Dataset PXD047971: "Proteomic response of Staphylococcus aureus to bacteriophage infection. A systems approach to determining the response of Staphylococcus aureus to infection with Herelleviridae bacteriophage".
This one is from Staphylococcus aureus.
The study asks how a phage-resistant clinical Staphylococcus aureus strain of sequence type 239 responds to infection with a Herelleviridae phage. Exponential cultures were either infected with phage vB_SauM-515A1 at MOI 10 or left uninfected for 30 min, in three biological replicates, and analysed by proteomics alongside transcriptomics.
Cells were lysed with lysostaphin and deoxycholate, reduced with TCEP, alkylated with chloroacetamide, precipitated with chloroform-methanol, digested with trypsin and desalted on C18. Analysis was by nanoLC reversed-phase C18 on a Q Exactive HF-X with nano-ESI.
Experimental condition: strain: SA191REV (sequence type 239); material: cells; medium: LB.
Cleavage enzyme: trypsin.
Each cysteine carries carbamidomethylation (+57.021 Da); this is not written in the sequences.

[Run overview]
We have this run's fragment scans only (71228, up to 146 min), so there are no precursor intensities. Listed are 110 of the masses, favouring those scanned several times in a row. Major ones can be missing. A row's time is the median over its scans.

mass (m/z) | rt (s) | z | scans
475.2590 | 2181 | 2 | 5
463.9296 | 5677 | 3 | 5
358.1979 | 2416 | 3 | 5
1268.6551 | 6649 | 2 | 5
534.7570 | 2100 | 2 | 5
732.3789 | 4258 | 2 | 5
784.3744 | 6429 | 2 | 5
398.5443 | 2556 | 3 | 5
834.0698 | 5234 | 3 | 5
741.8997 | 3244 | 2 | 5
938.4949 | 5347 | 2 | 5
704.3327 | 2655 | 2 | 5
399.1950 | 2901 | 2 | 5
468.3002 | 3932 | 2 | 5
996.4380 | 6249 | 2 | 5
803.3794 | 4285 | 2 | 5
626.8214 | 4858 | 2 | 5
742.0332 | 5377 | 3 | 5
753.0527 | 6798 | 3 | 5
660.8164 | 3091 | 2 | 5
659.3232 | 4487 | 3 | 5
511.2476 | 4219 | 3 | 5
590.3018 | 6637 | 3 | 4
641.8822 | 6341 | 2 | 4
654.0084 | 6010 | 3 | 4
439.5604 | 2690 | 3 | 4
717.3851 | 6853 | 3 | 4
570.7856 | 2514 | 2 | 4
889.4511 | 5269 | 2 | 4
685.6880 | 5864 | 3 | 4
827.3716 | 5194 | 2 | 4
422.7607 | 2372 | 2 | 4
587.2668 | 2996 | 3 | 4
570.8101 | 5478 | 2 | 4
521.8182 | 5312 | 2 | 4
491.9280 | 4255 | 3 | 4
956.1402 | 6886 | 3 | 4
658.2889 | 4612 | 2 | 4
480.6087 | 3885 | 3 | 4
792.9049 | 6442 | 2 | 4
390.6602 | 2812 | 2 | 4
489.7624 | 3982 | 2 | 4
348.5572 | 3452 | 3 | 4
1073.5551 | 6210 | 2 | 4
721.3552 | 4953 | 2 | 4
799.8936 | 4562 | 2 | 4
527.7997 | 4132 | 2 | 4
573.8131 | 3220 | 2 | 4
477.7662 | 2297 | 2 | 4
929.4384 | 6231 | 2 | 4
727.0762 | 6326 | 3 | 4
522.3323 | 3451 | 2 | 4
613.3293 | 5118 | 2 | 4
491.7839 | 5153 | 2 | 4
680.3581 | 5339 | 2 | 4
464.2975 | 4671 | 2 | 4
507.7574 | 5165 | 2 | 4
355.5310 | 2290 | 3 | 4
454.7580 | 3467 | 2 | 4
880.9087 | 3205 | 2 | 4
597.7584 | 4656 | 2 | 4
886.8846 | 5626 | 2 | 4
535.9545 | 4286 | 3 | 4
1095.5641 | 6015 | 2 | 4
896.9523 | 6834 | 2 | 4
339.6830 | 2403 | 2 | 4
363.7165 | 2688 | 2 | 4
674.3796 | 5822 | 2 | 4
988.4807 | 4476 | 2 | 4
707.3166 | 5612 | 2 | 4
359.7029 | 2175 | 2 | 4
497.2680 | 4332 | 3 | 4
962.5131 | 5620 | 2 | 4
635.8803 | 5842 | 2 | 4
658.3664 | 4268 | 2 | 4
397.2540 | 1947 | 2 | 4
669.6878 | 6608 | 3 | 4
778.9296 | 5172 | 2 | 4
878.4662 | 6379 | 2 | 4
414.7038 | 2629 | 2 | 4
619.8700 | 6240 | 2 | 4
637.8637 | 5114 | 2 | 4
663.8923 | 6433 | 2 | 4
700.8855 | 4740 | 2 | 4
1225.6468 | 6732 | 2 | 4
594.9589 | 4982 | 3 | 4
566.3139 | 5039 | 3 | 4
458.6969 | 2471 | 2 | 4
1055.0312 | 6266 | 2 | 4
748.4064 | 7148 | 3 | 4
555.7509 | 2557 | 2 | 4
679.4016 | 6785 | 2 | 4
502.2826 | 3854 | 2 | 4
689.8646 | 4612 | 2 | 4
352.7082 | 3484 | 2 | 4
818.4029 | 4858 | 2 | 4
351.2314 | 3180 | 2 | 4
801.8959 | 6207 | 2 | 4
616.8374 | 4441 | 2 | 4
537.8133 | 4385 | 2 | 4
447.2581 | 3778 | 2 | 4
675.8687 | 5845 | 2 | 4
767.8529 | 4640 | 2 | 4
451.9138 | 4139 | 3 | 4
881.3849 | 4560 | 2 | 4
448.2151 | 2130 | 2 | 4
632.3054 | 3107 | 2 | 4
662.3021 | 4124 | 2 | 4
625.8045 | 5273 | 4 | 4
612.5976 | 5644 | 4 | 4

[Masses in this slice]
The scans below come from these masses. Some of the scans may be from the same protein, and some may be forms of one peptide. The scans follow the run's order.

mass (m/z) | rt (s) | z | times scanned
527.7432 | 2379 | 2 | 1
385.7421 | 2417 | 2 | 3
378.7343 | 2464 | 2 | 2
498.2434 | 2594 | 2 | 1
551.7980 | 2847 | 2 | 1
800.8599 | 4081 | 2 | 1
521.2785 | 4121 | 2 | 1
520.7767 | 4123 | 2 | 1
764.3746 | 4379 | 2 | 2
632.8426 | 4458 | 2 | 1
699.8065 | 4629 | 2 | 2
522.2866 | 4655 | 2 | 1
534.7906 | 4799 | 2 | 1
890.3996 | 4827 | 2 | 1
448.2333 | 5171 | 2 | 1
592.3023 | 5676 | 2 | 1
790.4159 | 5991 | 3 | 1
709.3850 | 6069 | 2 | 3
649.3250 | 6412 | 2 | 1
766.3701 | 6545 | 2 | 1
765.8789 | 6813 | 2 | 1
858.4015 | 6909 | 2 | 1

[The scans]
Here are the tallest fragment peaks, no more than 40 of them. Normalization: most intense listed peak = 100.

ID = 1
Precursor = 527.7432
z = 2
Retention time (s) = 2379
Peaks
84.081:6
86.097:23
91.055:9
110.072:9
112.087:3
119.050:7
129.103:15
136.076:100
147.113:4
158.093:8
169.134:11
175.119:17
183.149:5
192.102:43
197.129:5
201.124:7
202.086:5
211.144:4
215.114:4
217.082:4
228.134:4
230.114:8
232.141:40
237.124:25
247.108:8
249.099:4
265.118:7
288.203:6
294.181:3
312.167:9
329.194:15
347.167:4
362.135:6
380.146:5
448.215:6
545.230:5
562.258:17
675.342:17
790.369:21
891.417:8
Best hit: YTDLNTDGR
Estimated probability: 0.99
Annotated peaks:
86.097 immonium L/I
112.087 immonium R-NH3
136.076 immonium Y
158.093 y1-NH3
175.119 y1
215.114 y2-NH3
217.082 internal TD
228.134 internal LN
232.141 y2
237.124 a2
247.108 b2-H2O
265.118 b2
347.167 y3
362.135 b3-H2O
380.146 b3
448.215 y4
545.230 y5-NH3
562.258 y5
675.342 y6
790.369 y7
891.417 y8

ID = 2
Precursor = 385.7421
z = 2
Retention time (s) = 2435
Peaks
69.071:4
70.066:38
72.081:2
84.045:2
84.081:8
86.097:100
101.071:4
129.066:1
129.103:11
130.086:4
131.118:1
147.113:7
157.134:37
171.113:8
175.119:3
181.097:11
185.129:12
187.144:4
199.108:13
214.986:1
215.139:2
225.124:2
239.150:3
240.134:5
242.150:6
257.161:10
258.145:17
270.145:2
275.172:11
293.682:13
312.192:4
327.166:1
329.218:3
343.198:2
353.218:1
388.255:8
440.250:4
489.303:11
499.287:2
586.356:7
Best hit: IAPTIQK
Estimated probability: 0.99
Annotated peaks:
70.066 immonium P
84.045 immonium Q-NH3
84.081 immonium K-NH3
86.097 immonium L/I
101.071 immonium Q
129.103 y1-H2O
130.086 y1-NH3
147.113 y1
157.134 a2
171.113 internal PT-CO
181.097 internal PT-H2O
185.129 b2
187.144 internal TI-CO
199.108 internal PT
215.139 internal TI
242.150 internal IQ
257.161 y2-H2O
258.145 y2-NH3
270.145 internal APT
275.172 y2
293.682 y5++
312.192 internal PTI
343.198 internal TIQ
388.255 y3
440.250 internal PTIQ
489.303 y4
586.356 y5

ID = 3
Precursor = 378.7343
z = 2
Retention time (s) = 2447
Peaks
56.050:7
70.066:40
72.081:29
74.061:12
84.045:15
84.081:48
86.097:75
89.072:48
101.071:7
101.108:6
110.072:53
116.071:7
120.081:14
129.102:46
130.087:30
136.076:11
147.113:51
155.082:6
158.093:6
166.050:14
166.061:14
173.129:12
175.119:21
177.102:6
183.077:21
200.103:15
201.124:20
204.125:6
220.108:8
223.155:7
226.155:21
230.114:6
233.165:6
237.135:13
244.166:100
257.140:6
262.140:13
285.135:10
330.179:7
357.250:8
Best hit: AQTVIPK
Estimated probability: 0.90
Annotated peaks:
70.066 immonium P
72.081 immonium V
74.061 immonium T
84.045 immonium Q-NH3
84.081 immonium K-NH3
86.097 immonium L/I
101.071 immonium Q
101.108 immonium K
129.102 y1-H2O
130.087 y1-NH3
147.113 y1
173.129 internal TV-CO
183.077 b2-NH3
200.103 b2
201.124 internal TV
226.155 y2-H2O
230.114 internal QT
244.166 y2
357.250 y3

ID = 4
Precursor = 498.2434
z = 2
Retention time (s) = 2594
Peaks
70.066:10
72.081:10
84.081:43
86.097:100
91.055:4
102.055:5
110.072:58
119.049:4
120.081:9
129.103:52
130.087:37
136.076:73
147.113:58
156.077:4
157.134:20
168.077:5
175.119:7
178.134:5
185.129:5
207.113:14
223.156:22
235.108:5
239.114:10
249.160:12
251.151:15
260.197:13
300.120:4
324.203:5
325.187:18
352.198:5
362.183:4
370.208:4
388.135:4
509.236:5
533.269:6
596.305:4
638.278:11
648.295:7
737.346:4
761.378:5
Best hit: YAIDETQR
Estimated probability: 0.98
Annotated peaks:
86.097 immonium L/I
102.055 immonium E
136.076 immonium Y
175.119 y1
207.113 a2
235.108 b2
533.269 y4
648.295 y5
761.378 y6

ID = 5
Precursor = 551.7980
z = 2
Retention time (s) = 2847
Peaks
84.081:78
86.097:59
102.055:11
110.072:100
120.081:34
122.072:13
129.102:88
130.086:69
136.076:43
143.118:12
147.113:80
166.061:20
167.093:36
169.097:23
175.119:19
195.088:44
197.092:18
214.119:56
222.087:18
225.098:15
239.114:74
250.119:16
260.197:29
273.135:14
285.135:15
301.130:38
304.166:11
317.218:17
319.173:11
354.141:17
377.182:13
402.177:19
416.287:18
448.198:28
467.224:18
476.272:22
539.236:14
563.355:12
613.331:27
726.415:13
Best hit: VNYLHSEIK
Estimated probability: 0.99
Annotated peaks:
84.081 immonium K-NH3
86.097 immonium L/I
102.055 immonium E
110.072 immonium H
129.102 y1-H2O
130.086 y1-NH3
136.076 immonium Y
147.113 y1
197.092 b2-NH3
214.119 b2
225.098 internal HS
260.197 y2
354.141 internal HSE
377.182 b3
467.224 internal LHSE
476.272 y4
613.331 y5
726.415 y6

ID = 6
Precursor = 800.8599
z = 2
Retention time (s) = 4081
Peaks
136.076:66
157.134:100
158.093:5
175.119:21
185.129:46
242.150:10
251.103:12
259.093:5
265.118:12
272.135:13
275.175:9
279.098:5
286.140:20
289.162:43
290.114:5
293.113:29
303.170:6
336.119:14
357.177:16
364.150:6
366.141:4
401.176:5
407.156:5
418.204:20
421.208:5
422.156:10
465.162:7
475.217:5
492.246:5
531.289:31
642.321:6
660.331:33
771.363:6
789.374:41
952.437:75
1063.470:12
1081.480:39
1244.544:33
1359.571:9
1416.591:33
Best hit: ALGDYEYEEIENR
Estimated probability: 0.99
Annotated peaks:
136.076 immonium Y
157.134 a2
158.093 y1-NH3
175.119 y1
185.129 b2
242.150 b3
251.103 internal DY-CO
259.093 internal EE
265.118 internal YE-CO
272.135 y2-NH3
279.098 internal DY
286.140 internal LGD
289.162 y2
293.113 internal YE
336.119 internal GDY
357.177 b4
401.176 y3-NH3
418.204 y3
422.156 internal EYE
465.162 internal GDYE
531.289 y4
642.321 y5-H2O
660.331 y5
771.363 y6-H2O
789.374 y6
952.437 y7
1063.470 y8-H2O
1081.480 y8
1244.544 y9
1359.571 y10
1416.591 y11

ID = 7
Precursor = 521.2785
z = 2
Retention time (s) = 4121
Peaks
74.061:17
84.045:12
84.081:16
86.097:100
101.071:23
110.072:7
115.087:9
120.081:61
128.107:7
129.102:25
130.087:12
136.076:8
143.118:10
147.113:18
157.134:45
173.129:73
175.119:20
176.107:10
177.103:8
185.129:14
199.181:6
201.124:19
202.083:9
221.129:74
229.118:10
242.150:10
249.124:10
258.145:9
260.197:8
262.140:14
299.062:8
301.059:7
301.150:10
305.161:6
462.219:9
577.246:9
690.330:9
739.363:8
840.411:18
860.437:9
Best hit: TFTMSNVIK picked at isotope +1
Estimated probability: 0.40
Runners-up: something else - 0.60
Annotated peaks:
74.061 a1
84.081 immonium K-NH3
86.097 immonium L/I
120.081 immonium F
129.102 y1-H2O
130.087 y1-NH3
147.113 y1
221.129 a2
249.124 b2
260.197 y2
301.150 internal SNV

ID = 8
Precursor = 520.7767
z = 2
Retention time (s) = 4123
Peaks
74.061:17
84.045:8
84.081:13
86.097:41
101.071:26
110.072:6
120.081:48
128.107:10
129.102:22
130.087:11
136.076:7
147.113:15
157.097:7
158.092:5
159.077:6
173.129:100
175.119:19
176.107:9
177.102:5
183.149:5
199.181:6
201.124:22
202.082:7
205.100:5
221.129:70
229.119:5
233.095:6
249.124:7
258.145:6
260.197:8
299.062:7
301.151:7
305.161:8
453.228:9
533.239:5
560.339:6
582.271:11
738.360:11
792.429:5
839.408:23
Best hit: TFTMSNVIK
Estimated probability: 0.99
Annotated peaks:
74.061 a1
84.081 immonium K-NH3
86.097 immonium L/I
120.081 immonium F
129.102 y1-H2O
130.087 y1-NH3
147.113 y1
221.129 a2
249.124 b2
260.197 y2
301.151 internal SNV
560.339 y5
792.429 y7

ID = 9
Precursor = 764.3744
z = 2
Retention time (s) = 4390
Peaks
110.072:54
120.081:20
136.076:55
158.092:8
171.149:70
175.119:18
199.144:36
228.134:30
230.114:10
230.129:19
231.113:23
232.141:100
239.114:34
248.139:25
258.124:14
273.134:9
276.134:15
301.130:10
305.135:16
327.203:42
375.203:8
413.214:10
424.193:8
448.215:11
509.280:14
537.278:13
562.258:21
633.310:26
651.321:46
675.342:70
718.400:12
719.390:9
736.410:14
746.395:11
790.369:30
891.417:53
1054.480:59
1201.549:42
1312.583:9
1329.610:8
Relative to scan 1, this peptide measures about 473.26 Da heavier. The peaks in common include that scan's y1, y2, y4, y5, y6, y7 and y8.
Best hit: VVQFYTDLNTDGR
Estimated probability: 0.99
Annotated peaks:
120.081 immonium F
136.076 immonium Y
158.092 y1-NH3
171.149 a2
175.119 y1
199.144 b2
228.134 internal VQ
232.141 y2
248.139 internal QF-CO
276.134 internal QF
327.203 b3
375.203 internal VQF
448.215 y4
562.258 y5
675.342 y6
790.369 y7
891.417 y8
1054.480 y9
1201.549 y10
1312.583 y11-NH3
1329.610 y11

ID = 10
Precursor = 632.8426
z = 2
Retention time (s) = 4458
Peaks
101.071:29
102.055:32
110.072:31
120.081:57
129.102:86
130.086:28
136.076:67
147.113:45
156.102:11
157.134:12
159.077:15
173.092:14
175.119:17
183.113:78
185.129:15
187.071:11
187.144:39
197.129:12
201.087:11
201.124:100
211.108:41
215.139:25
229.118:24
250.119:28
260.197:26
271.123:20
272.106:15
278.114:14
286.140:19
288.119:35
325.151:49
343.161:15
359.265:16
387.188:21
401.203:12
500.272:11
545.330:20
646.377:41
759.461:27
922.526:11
Best hit: EVNYLTGEVLK
Estimated probability: 0.99
Annotated peaks:
102.055 a1
129.102 y1-H2O
130.086 y1-NH3
136.076 immonium Y
147.113 y1
159.077 internal TG
187.071 internal GE
187.144 internal LT-CO
197.129 internal LT-H2O
201.124 a2
211.108 b2-H2O
215.139 internal LT
229.118 b2
250.119 internal NY-CO
260.197 y2
278.114 internal NY
286.140 internal GEV
288.119 internal TGE
325.151 b3-H2O
343.161 b3
359.265 y3
387.188 internal TGEV
401.203 internal LTGE
545.330 y5
646.377 y6
759.461 y7
922.526 y8

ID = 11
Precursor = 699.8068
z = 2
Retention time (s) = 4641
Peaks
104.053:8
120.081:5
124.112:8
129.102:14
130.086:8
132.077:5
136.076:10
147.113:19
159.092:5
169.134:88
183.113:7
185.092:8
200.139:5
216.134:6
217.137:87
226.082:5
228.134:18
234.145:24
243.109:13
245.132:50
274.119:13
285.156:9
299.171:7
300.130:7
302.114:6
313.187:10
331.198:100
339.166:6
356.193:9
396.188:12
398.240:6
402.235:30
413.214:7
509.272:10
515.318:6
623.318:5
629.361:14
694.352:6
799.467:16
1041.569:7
Best hit: DWYSVDDIEEK
Estimated probability: 0.60
Runners-up: something else - 0.40
Annotated peaks:
129.102 y1-H2O
130.086 y1-NH3
136.076 immonium Y
147.113 y1
159.092 immonium W
274.119 a2
302.114 b2
Further peaks fit a co-eluting peptide: LMLNQGINLAPSK (2+, m/z 699.89): y2 234.145, b2 245.132, y3 331.198, y4 402.235, y5 515.318, y6 629.361, y8 799.467, y10 1041.569

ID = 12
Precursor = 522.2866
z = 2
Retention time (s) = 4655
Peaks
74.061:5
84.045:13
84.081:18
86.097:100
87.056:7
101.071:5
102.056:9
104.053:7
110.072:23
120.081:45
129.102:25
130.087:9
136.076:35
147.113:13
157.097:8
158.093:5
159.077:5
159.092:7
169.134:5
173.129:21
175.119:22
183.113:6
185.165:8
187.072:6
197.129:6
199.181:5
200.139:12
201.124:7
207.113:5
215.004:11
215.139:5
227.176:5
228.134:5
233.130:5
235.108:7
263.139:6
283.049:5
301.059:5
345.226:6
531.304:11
Best hit: VGENLWGLR
Estimated probability: 0.60
Runners-up: something else - 0.40
Annotated peaks:
84.045 immonium E-H2O
86.097 immonium L/I
87.056 immonium N
102.056 immonium E
129.102 a2
157.097 b2
158.093 y1-NH3
159.092 immonium W
175.119 y1
345.226 y3
531.304 y4

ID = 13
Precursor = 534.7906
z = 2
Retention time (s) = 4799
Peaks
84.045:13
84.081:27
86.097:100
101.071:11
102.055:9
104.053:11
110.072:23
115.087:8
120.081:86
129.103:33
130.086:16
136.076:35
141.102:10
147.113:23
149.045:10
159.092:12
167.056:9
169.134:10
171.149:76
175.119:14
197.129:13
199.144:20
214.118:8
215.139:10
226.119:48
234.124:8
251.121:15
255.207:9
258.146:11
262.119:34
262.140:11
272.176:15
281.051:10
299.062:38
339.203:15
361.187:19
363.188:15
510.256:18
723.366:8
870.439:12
Best hit: VVFNVFTDK
Estimated probability: 0.99
Annotated peaks:
84.081 immonium K-NH3
120.081 immonium F
129.103 y1-H2O
130.086 y1-NH3
147.113 y1
171.149 a2
199.144 b2
262.140 y2
361.187 internal VFN
363.188 y3
510.256 y4
723.366 y6
870.439 y7

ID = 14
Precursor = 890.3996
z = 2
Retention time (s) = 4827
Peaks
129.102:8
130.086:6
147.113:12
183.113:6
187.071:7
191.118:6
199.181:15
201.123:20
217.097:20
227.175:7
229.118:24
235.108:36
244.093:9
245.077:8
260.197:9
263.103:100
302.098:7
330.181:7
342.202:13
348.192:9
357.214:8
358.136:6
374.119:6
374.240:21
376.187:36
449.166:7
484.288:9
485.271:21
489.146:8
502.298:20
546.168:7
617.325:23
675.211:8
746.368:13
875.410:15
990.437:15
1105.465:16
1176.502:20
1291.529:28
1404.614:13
Best hit: FDILDADDEEDQNLK
Estimated probability: 0.99
Annotated peaks:
129.102 y1-H2O
130.086 y1-NH3
147.113 y1
187.071 internal DA
199.181 internal IL-CO
201.123 internal DI-CO
227.175 internal IL
229.118 internal DI
235.108 a2
244.093 internal DQ
245.077 internal DE
260.197 y2
263.103 b2
302.098 internal DAD
342.202 internal DIL
348.192 a3
357.214 y3-NH3
358.136 internal DQN
374.119 internal DEE
374.240 y3
376.187 b3
484.288 y4-H2O
485.271 y4-NH3
489.146 internal DDEE
502.298 y4
617.325 y5
746.368 y6
875.410 y7
990.437 y8
1105.465 y9
1176.502 y10
1291.529 y11
1404.614 y12

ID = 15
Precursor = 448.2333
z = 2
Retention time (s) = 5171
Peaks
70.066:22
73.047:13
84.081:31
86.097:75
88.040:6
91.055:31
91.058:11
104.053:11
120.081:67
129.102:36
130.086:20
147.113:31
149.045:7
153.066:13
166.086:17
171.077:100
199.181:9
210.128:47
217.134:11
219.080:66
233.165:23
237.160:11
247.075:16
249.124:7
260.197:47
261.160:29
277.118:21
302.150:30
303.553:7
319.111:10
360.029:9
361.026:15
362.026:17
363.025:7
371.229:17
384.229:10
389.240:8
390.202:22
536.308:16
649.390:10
Best hit: DMLFELK
Estimated probability: 0.99
Annotated peaks:
84.081 immonium K-NH3
86.097 immonium L/I
88.040 a1
104.053 immonium M
120.081 immonium F
129.102 y1-H2O
130.086 y1-NH3
147.113 y1
219.080 a2
233.165 internal LF-CO
247.075 b2
249.124 internal FE-CO
260.197 y2
261.160 internal LF
277.118 internal FE
371.229 y3-H2O
389.240 y3
390.202 internal LFE
536.308 y4
649.390 y5

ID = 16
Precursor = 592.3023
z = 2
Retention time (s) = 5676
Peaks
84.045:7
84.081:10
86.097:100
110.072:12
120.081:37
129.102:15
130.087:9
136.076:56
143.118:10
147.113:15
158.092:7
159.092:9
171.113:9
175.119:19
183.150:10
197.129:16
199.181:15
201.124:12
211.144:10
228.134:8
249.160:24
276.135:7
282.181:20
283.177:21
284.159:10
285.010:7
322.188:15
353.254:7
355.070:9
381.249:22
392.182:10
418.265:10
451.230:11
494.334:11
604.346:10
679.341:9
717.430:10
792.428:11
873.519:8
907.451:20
Best hit: LYDIIDEFR
Estimated probability: 0.99
Annotated peaks:
84.045 immonium E-H2O
86.097 immonium L/I
120.081 immonium F
136.076 immonium Y
158.092 y1-NH3
175.119 y1
249.160 a2
322.188 y2
392.182 b3
451.230 y3
679.341 y5
792.428 y6
907.451 y7

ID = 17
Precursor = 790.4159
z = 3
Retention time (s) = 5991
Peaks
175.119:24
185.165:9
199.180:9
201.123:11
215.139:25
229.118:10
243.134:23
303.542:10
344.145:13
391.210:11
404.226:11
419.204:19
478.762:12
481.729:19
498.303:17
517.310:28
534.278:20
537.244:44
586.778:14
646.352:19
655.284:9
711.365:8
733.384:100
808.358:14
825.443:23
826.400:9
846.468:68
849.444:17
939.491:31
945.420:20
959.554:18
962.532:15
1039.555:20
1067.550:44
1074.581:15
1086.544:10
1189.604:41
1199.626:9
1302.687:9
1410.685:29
Best hit: IEVRPTENQIDDLLSEIQTR
Estimated probability: 0.99
Annotated peaks:
175.119 y1
201.123 internal LS
215.139 a2
229.118 internal EV
243.134 b2
344.145 internal IDD
404.226 y3
498.303 b4
517.310 y4
534.278 b9++
646.352 y5
733.384 y6
825.443 b7
846.468 y7
939.491 b8
959.554 y8
1039.555 a9
1067.550 b9
1074.581 y9
1189.604 y10
1302.687 y11
1410.685 b12

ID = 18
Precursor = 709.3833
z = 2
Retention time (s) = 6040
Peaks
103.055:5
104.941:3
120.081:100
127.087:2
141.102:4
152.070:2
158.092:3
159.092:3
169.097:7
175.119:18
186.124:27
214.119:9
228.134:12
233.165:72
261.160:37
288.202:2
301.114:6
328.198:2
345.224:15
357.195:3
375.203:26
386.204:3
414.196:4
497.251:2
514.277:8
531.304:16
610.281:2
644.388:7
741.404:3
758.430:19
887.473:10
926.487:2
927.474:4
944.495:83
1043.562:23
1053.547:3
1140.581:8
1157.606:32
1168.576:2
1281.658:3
Best hit: FLNVGENLWGLR
Estimated probability: 0.99
Annotated peaks:
120.081 immonium F
158.092 y1-NH3
159.092 immonium W
175.119 y1
186.124 internal NV-CO
214.119 internal NV
228.134 internal LN
233.165 a2
261.160 b2
288.202 y2
301.114 internal GEN
328.198 y3-NH3
345.224 y3
357.195 b3-H2O
375.203 b3
414.196 internal GENL
514.277 y4-NH3
531.304 y4
644.388 y5
741.404 y6-NH3
758.430 y6
926.487 y8-H2O
927.474 y8-NH3
944.495 y8
1043.562 y9
1140.581 y10-NH3
1157.606 y10

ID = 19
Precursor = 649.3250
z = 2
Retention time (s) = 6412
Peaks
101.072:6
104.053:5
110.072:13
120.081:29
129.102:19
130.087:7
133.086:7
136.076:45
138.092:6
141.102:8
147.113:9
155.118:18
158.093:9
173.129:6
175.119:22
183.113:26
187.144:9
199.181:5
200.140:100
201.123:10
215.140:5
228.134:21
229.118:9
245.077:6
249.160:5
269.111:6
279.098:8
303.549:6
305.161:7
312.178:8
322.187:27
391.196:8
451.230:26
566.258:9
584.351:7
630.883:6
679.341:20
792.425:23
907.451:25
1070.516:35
Relative to scan 16, the neutral mass is about 114.05 Da heavier. The peaks in common include that scan's y1, y2, y3, y5, y6 and y7.
Best hit: NLYDIIDEFR
Estimated probability: 0.99
Annotated peaks:
120.081 immonium F
136.076 immonium Y
158.093 y1-NH3
175.119 y1
200.140 a2
201.123 internal DI-CO
228.134 b2
229.118 internal DI
245.077 internal DE
279.098 internal YD
305.161 y2-NH3
322.187 y2
391.196 b3
451.230 y3
566.258 y4
679.341 y5
792.425 y6
907.451 y7
1070.516 y8

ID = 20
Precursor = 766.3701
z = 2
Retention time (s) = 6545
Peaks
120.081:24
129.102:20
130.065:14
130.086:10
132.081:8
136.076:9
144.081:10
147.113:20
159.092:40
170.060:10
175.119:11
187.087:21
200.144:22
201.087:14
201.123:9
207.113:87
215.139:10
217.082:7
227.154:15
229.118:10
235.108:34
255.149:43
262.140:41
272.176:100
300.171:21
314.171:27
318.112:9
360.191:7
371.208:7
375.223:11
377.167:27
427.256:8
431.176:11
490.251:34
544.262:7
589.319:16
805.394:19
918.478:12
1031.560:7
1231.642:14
Best hit: SFIDMAYTLLN(deam)DK
Estimated probability: 0.80
Runners-up: something else - 0.20
Annotated peaks:
120.081 immonium F
129.102 y1-H2O
130.086 y1-NH3
136.076 immonium Y
147.113 y1
207.113 a2
235.108 b2
262.140 y2
318.112 internal DMA
377.167 y3
490.251 y4

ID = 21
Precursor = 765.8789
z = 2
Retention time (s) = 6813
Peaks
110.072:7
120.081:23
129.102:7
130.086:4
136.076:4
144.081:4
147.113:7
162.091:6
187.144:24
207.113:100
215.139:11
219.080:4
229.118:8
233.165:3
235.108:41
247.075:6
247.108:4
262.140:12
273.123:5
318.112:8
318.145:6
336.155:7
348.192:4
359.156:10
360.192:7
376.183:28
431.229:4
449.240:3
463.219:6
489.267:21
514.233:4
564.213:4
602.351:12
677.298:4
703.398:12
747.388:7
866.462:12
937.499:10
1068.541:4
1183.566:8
Best hit: SFIDMAYTLLNDK
Estimated probability: 0.99
Annotated peaks:
120.081 immonium F
129.102 y1-H2O
130.086 y1-NH3
136.076 immonium Y
147.113 y1
187.144 internal TL-CO
207.113 a2
215.139 internal TL
219.080 internal DM-CO
229.118 internal ID
235.108 b2
247.075 internal DM
262.140 y2
318.112 internal DMA
318.145 internal AYT-H2O
336.155 internal AYT
348.192 b3
359.156 y3-NH3
376.183 y3
449.240 internal AYTL
463.219 b4
489.267 y4
602.351 y5
703.398 y6
866.462 y7
937.499 y8
1068.541 y9
1183.566 y10

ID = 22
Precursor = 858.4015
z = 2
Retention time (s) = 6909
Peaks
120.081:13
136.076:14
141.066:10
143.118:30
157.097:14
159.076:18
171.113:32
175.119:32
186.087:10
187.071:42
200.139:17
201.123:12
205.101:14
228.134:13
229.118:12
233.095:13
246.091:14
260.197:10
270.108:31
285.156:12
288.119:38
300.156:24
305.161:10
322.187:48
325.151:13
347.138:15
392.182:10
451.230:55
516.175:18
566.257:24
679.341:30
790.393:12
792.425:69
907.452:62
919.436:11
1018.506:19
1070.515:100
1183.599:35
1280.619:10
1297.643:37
Relative to scan 19, this peptide measures about 418.15 Da heavier. The peaks in common include that scan's y1, y2, y3, y4, y5, y6, y7 and y8.
Best hit: GETMNLYDIIDEFR
Estimated probability: 0.99
Annotated peaks:
120.081 immonium F
136.076 immonium Y
159.076 a2
175.119 y1
187.071 b2
200.139 internal NL-CO
201.123 internal DI-CO
205.101 internal TM-CO
228.134 internal NL
229.118 internal DI
233.095 internal TM
246.091 internal MN
270.108 b3-H2O
288.119 b3
305.161 y2-NH3
322.187 y2
347.138 internal TMN
392.182 internal LYD
451.230 y3
516.175 b5-NH3
566.257 y4
679.341 y5
792.425 y6
907.452 y7
1070.515 y8
1183.599 y9
1280.619 y10-NH3
1297.643 y10
Further peaks fit a co-eluting peptide: GLEVGQIVESGAEADIK (2+, m/z 857.95): b2 171.113, y2 260.197, b3 300.156, y8 790.393, y9 919.436, y10 1018.506

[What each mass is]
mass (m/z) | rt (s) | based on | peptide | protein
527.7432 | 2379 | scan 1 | YTDLNTDGR | rpoE
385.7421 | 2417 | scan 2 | IAPTIQK | rpoE
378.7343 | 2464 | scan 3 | AQTVIPK | uvrB
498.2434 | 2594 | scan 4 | YAIDETQR | uvrB
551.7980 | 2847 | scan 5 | VNYLHSEIK | uvrB
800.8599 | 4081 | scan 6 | ALGDYEYEEIENR | rpoE
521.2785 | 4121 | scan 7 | TFTMSNVIK picked at isotope +1 (only a guess) | uvrB, if the peptide is right
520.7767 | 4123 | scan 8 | TFTMSNVIK | uvrB
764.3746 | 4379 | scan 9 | VVQFYTDLNTDGR | rpoE
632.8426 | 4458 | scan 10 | EVNYLTGEVLK | uvrB
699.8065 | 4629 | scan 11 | DWYSVDDIEEK (uncertain) | rpoE, if the peptide is right
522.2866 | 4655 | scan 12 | VGENLWGLR (uncertain) | rpoE, if the peptide is right
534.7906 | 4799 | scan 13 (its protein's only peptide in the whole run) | VVFNVFTDK | SAV0325 (rests on one peptide)
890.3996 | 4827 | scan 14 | FDILDADDEEDQNLK | rpoE
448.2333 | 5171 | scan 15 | DMLFELK | uvrB
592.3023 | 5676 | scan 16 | LYDIIDEFR | rpoE
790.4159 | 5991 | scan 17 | IEVRPTENQIDDLLSEIQTR | uvrB
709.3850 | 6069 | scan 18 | FLNVGENLWGLR | rpoE
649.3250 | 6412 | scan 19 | NLYDIIDEFR | rpoE
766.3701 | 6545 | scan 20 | SFIDMAYTLLN(deam)DK (uncertain) | rpoE, if the peptide is right
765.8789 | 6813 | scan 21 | SFIDMAYTLLNDK | rpoE
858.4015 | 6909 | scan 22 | GETMNLYDIIDEFR | rpoE

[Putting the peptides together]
- Scans 1, 2, 6, 9, 14, 16, 18, 19, 21 and 22: 10 peptides of Probable DNA-directed RNA polymerase subunit delta (rpoE, P66714). These scans cover residues 15-79 and 91-112 of its 176 residues. Scans 11, 12 and 20 may belong here too.
- Scans 3, 4, 5, 8, 10, 15 and 17: 7 peptides of UvrABC system protein B (uvrB, P67424). These scans cover residues 50-58, 230-240, 426-445, 476-484, 566-573, 613-619 and 654-660 of its 663 residues. Scan 7 may belong here too.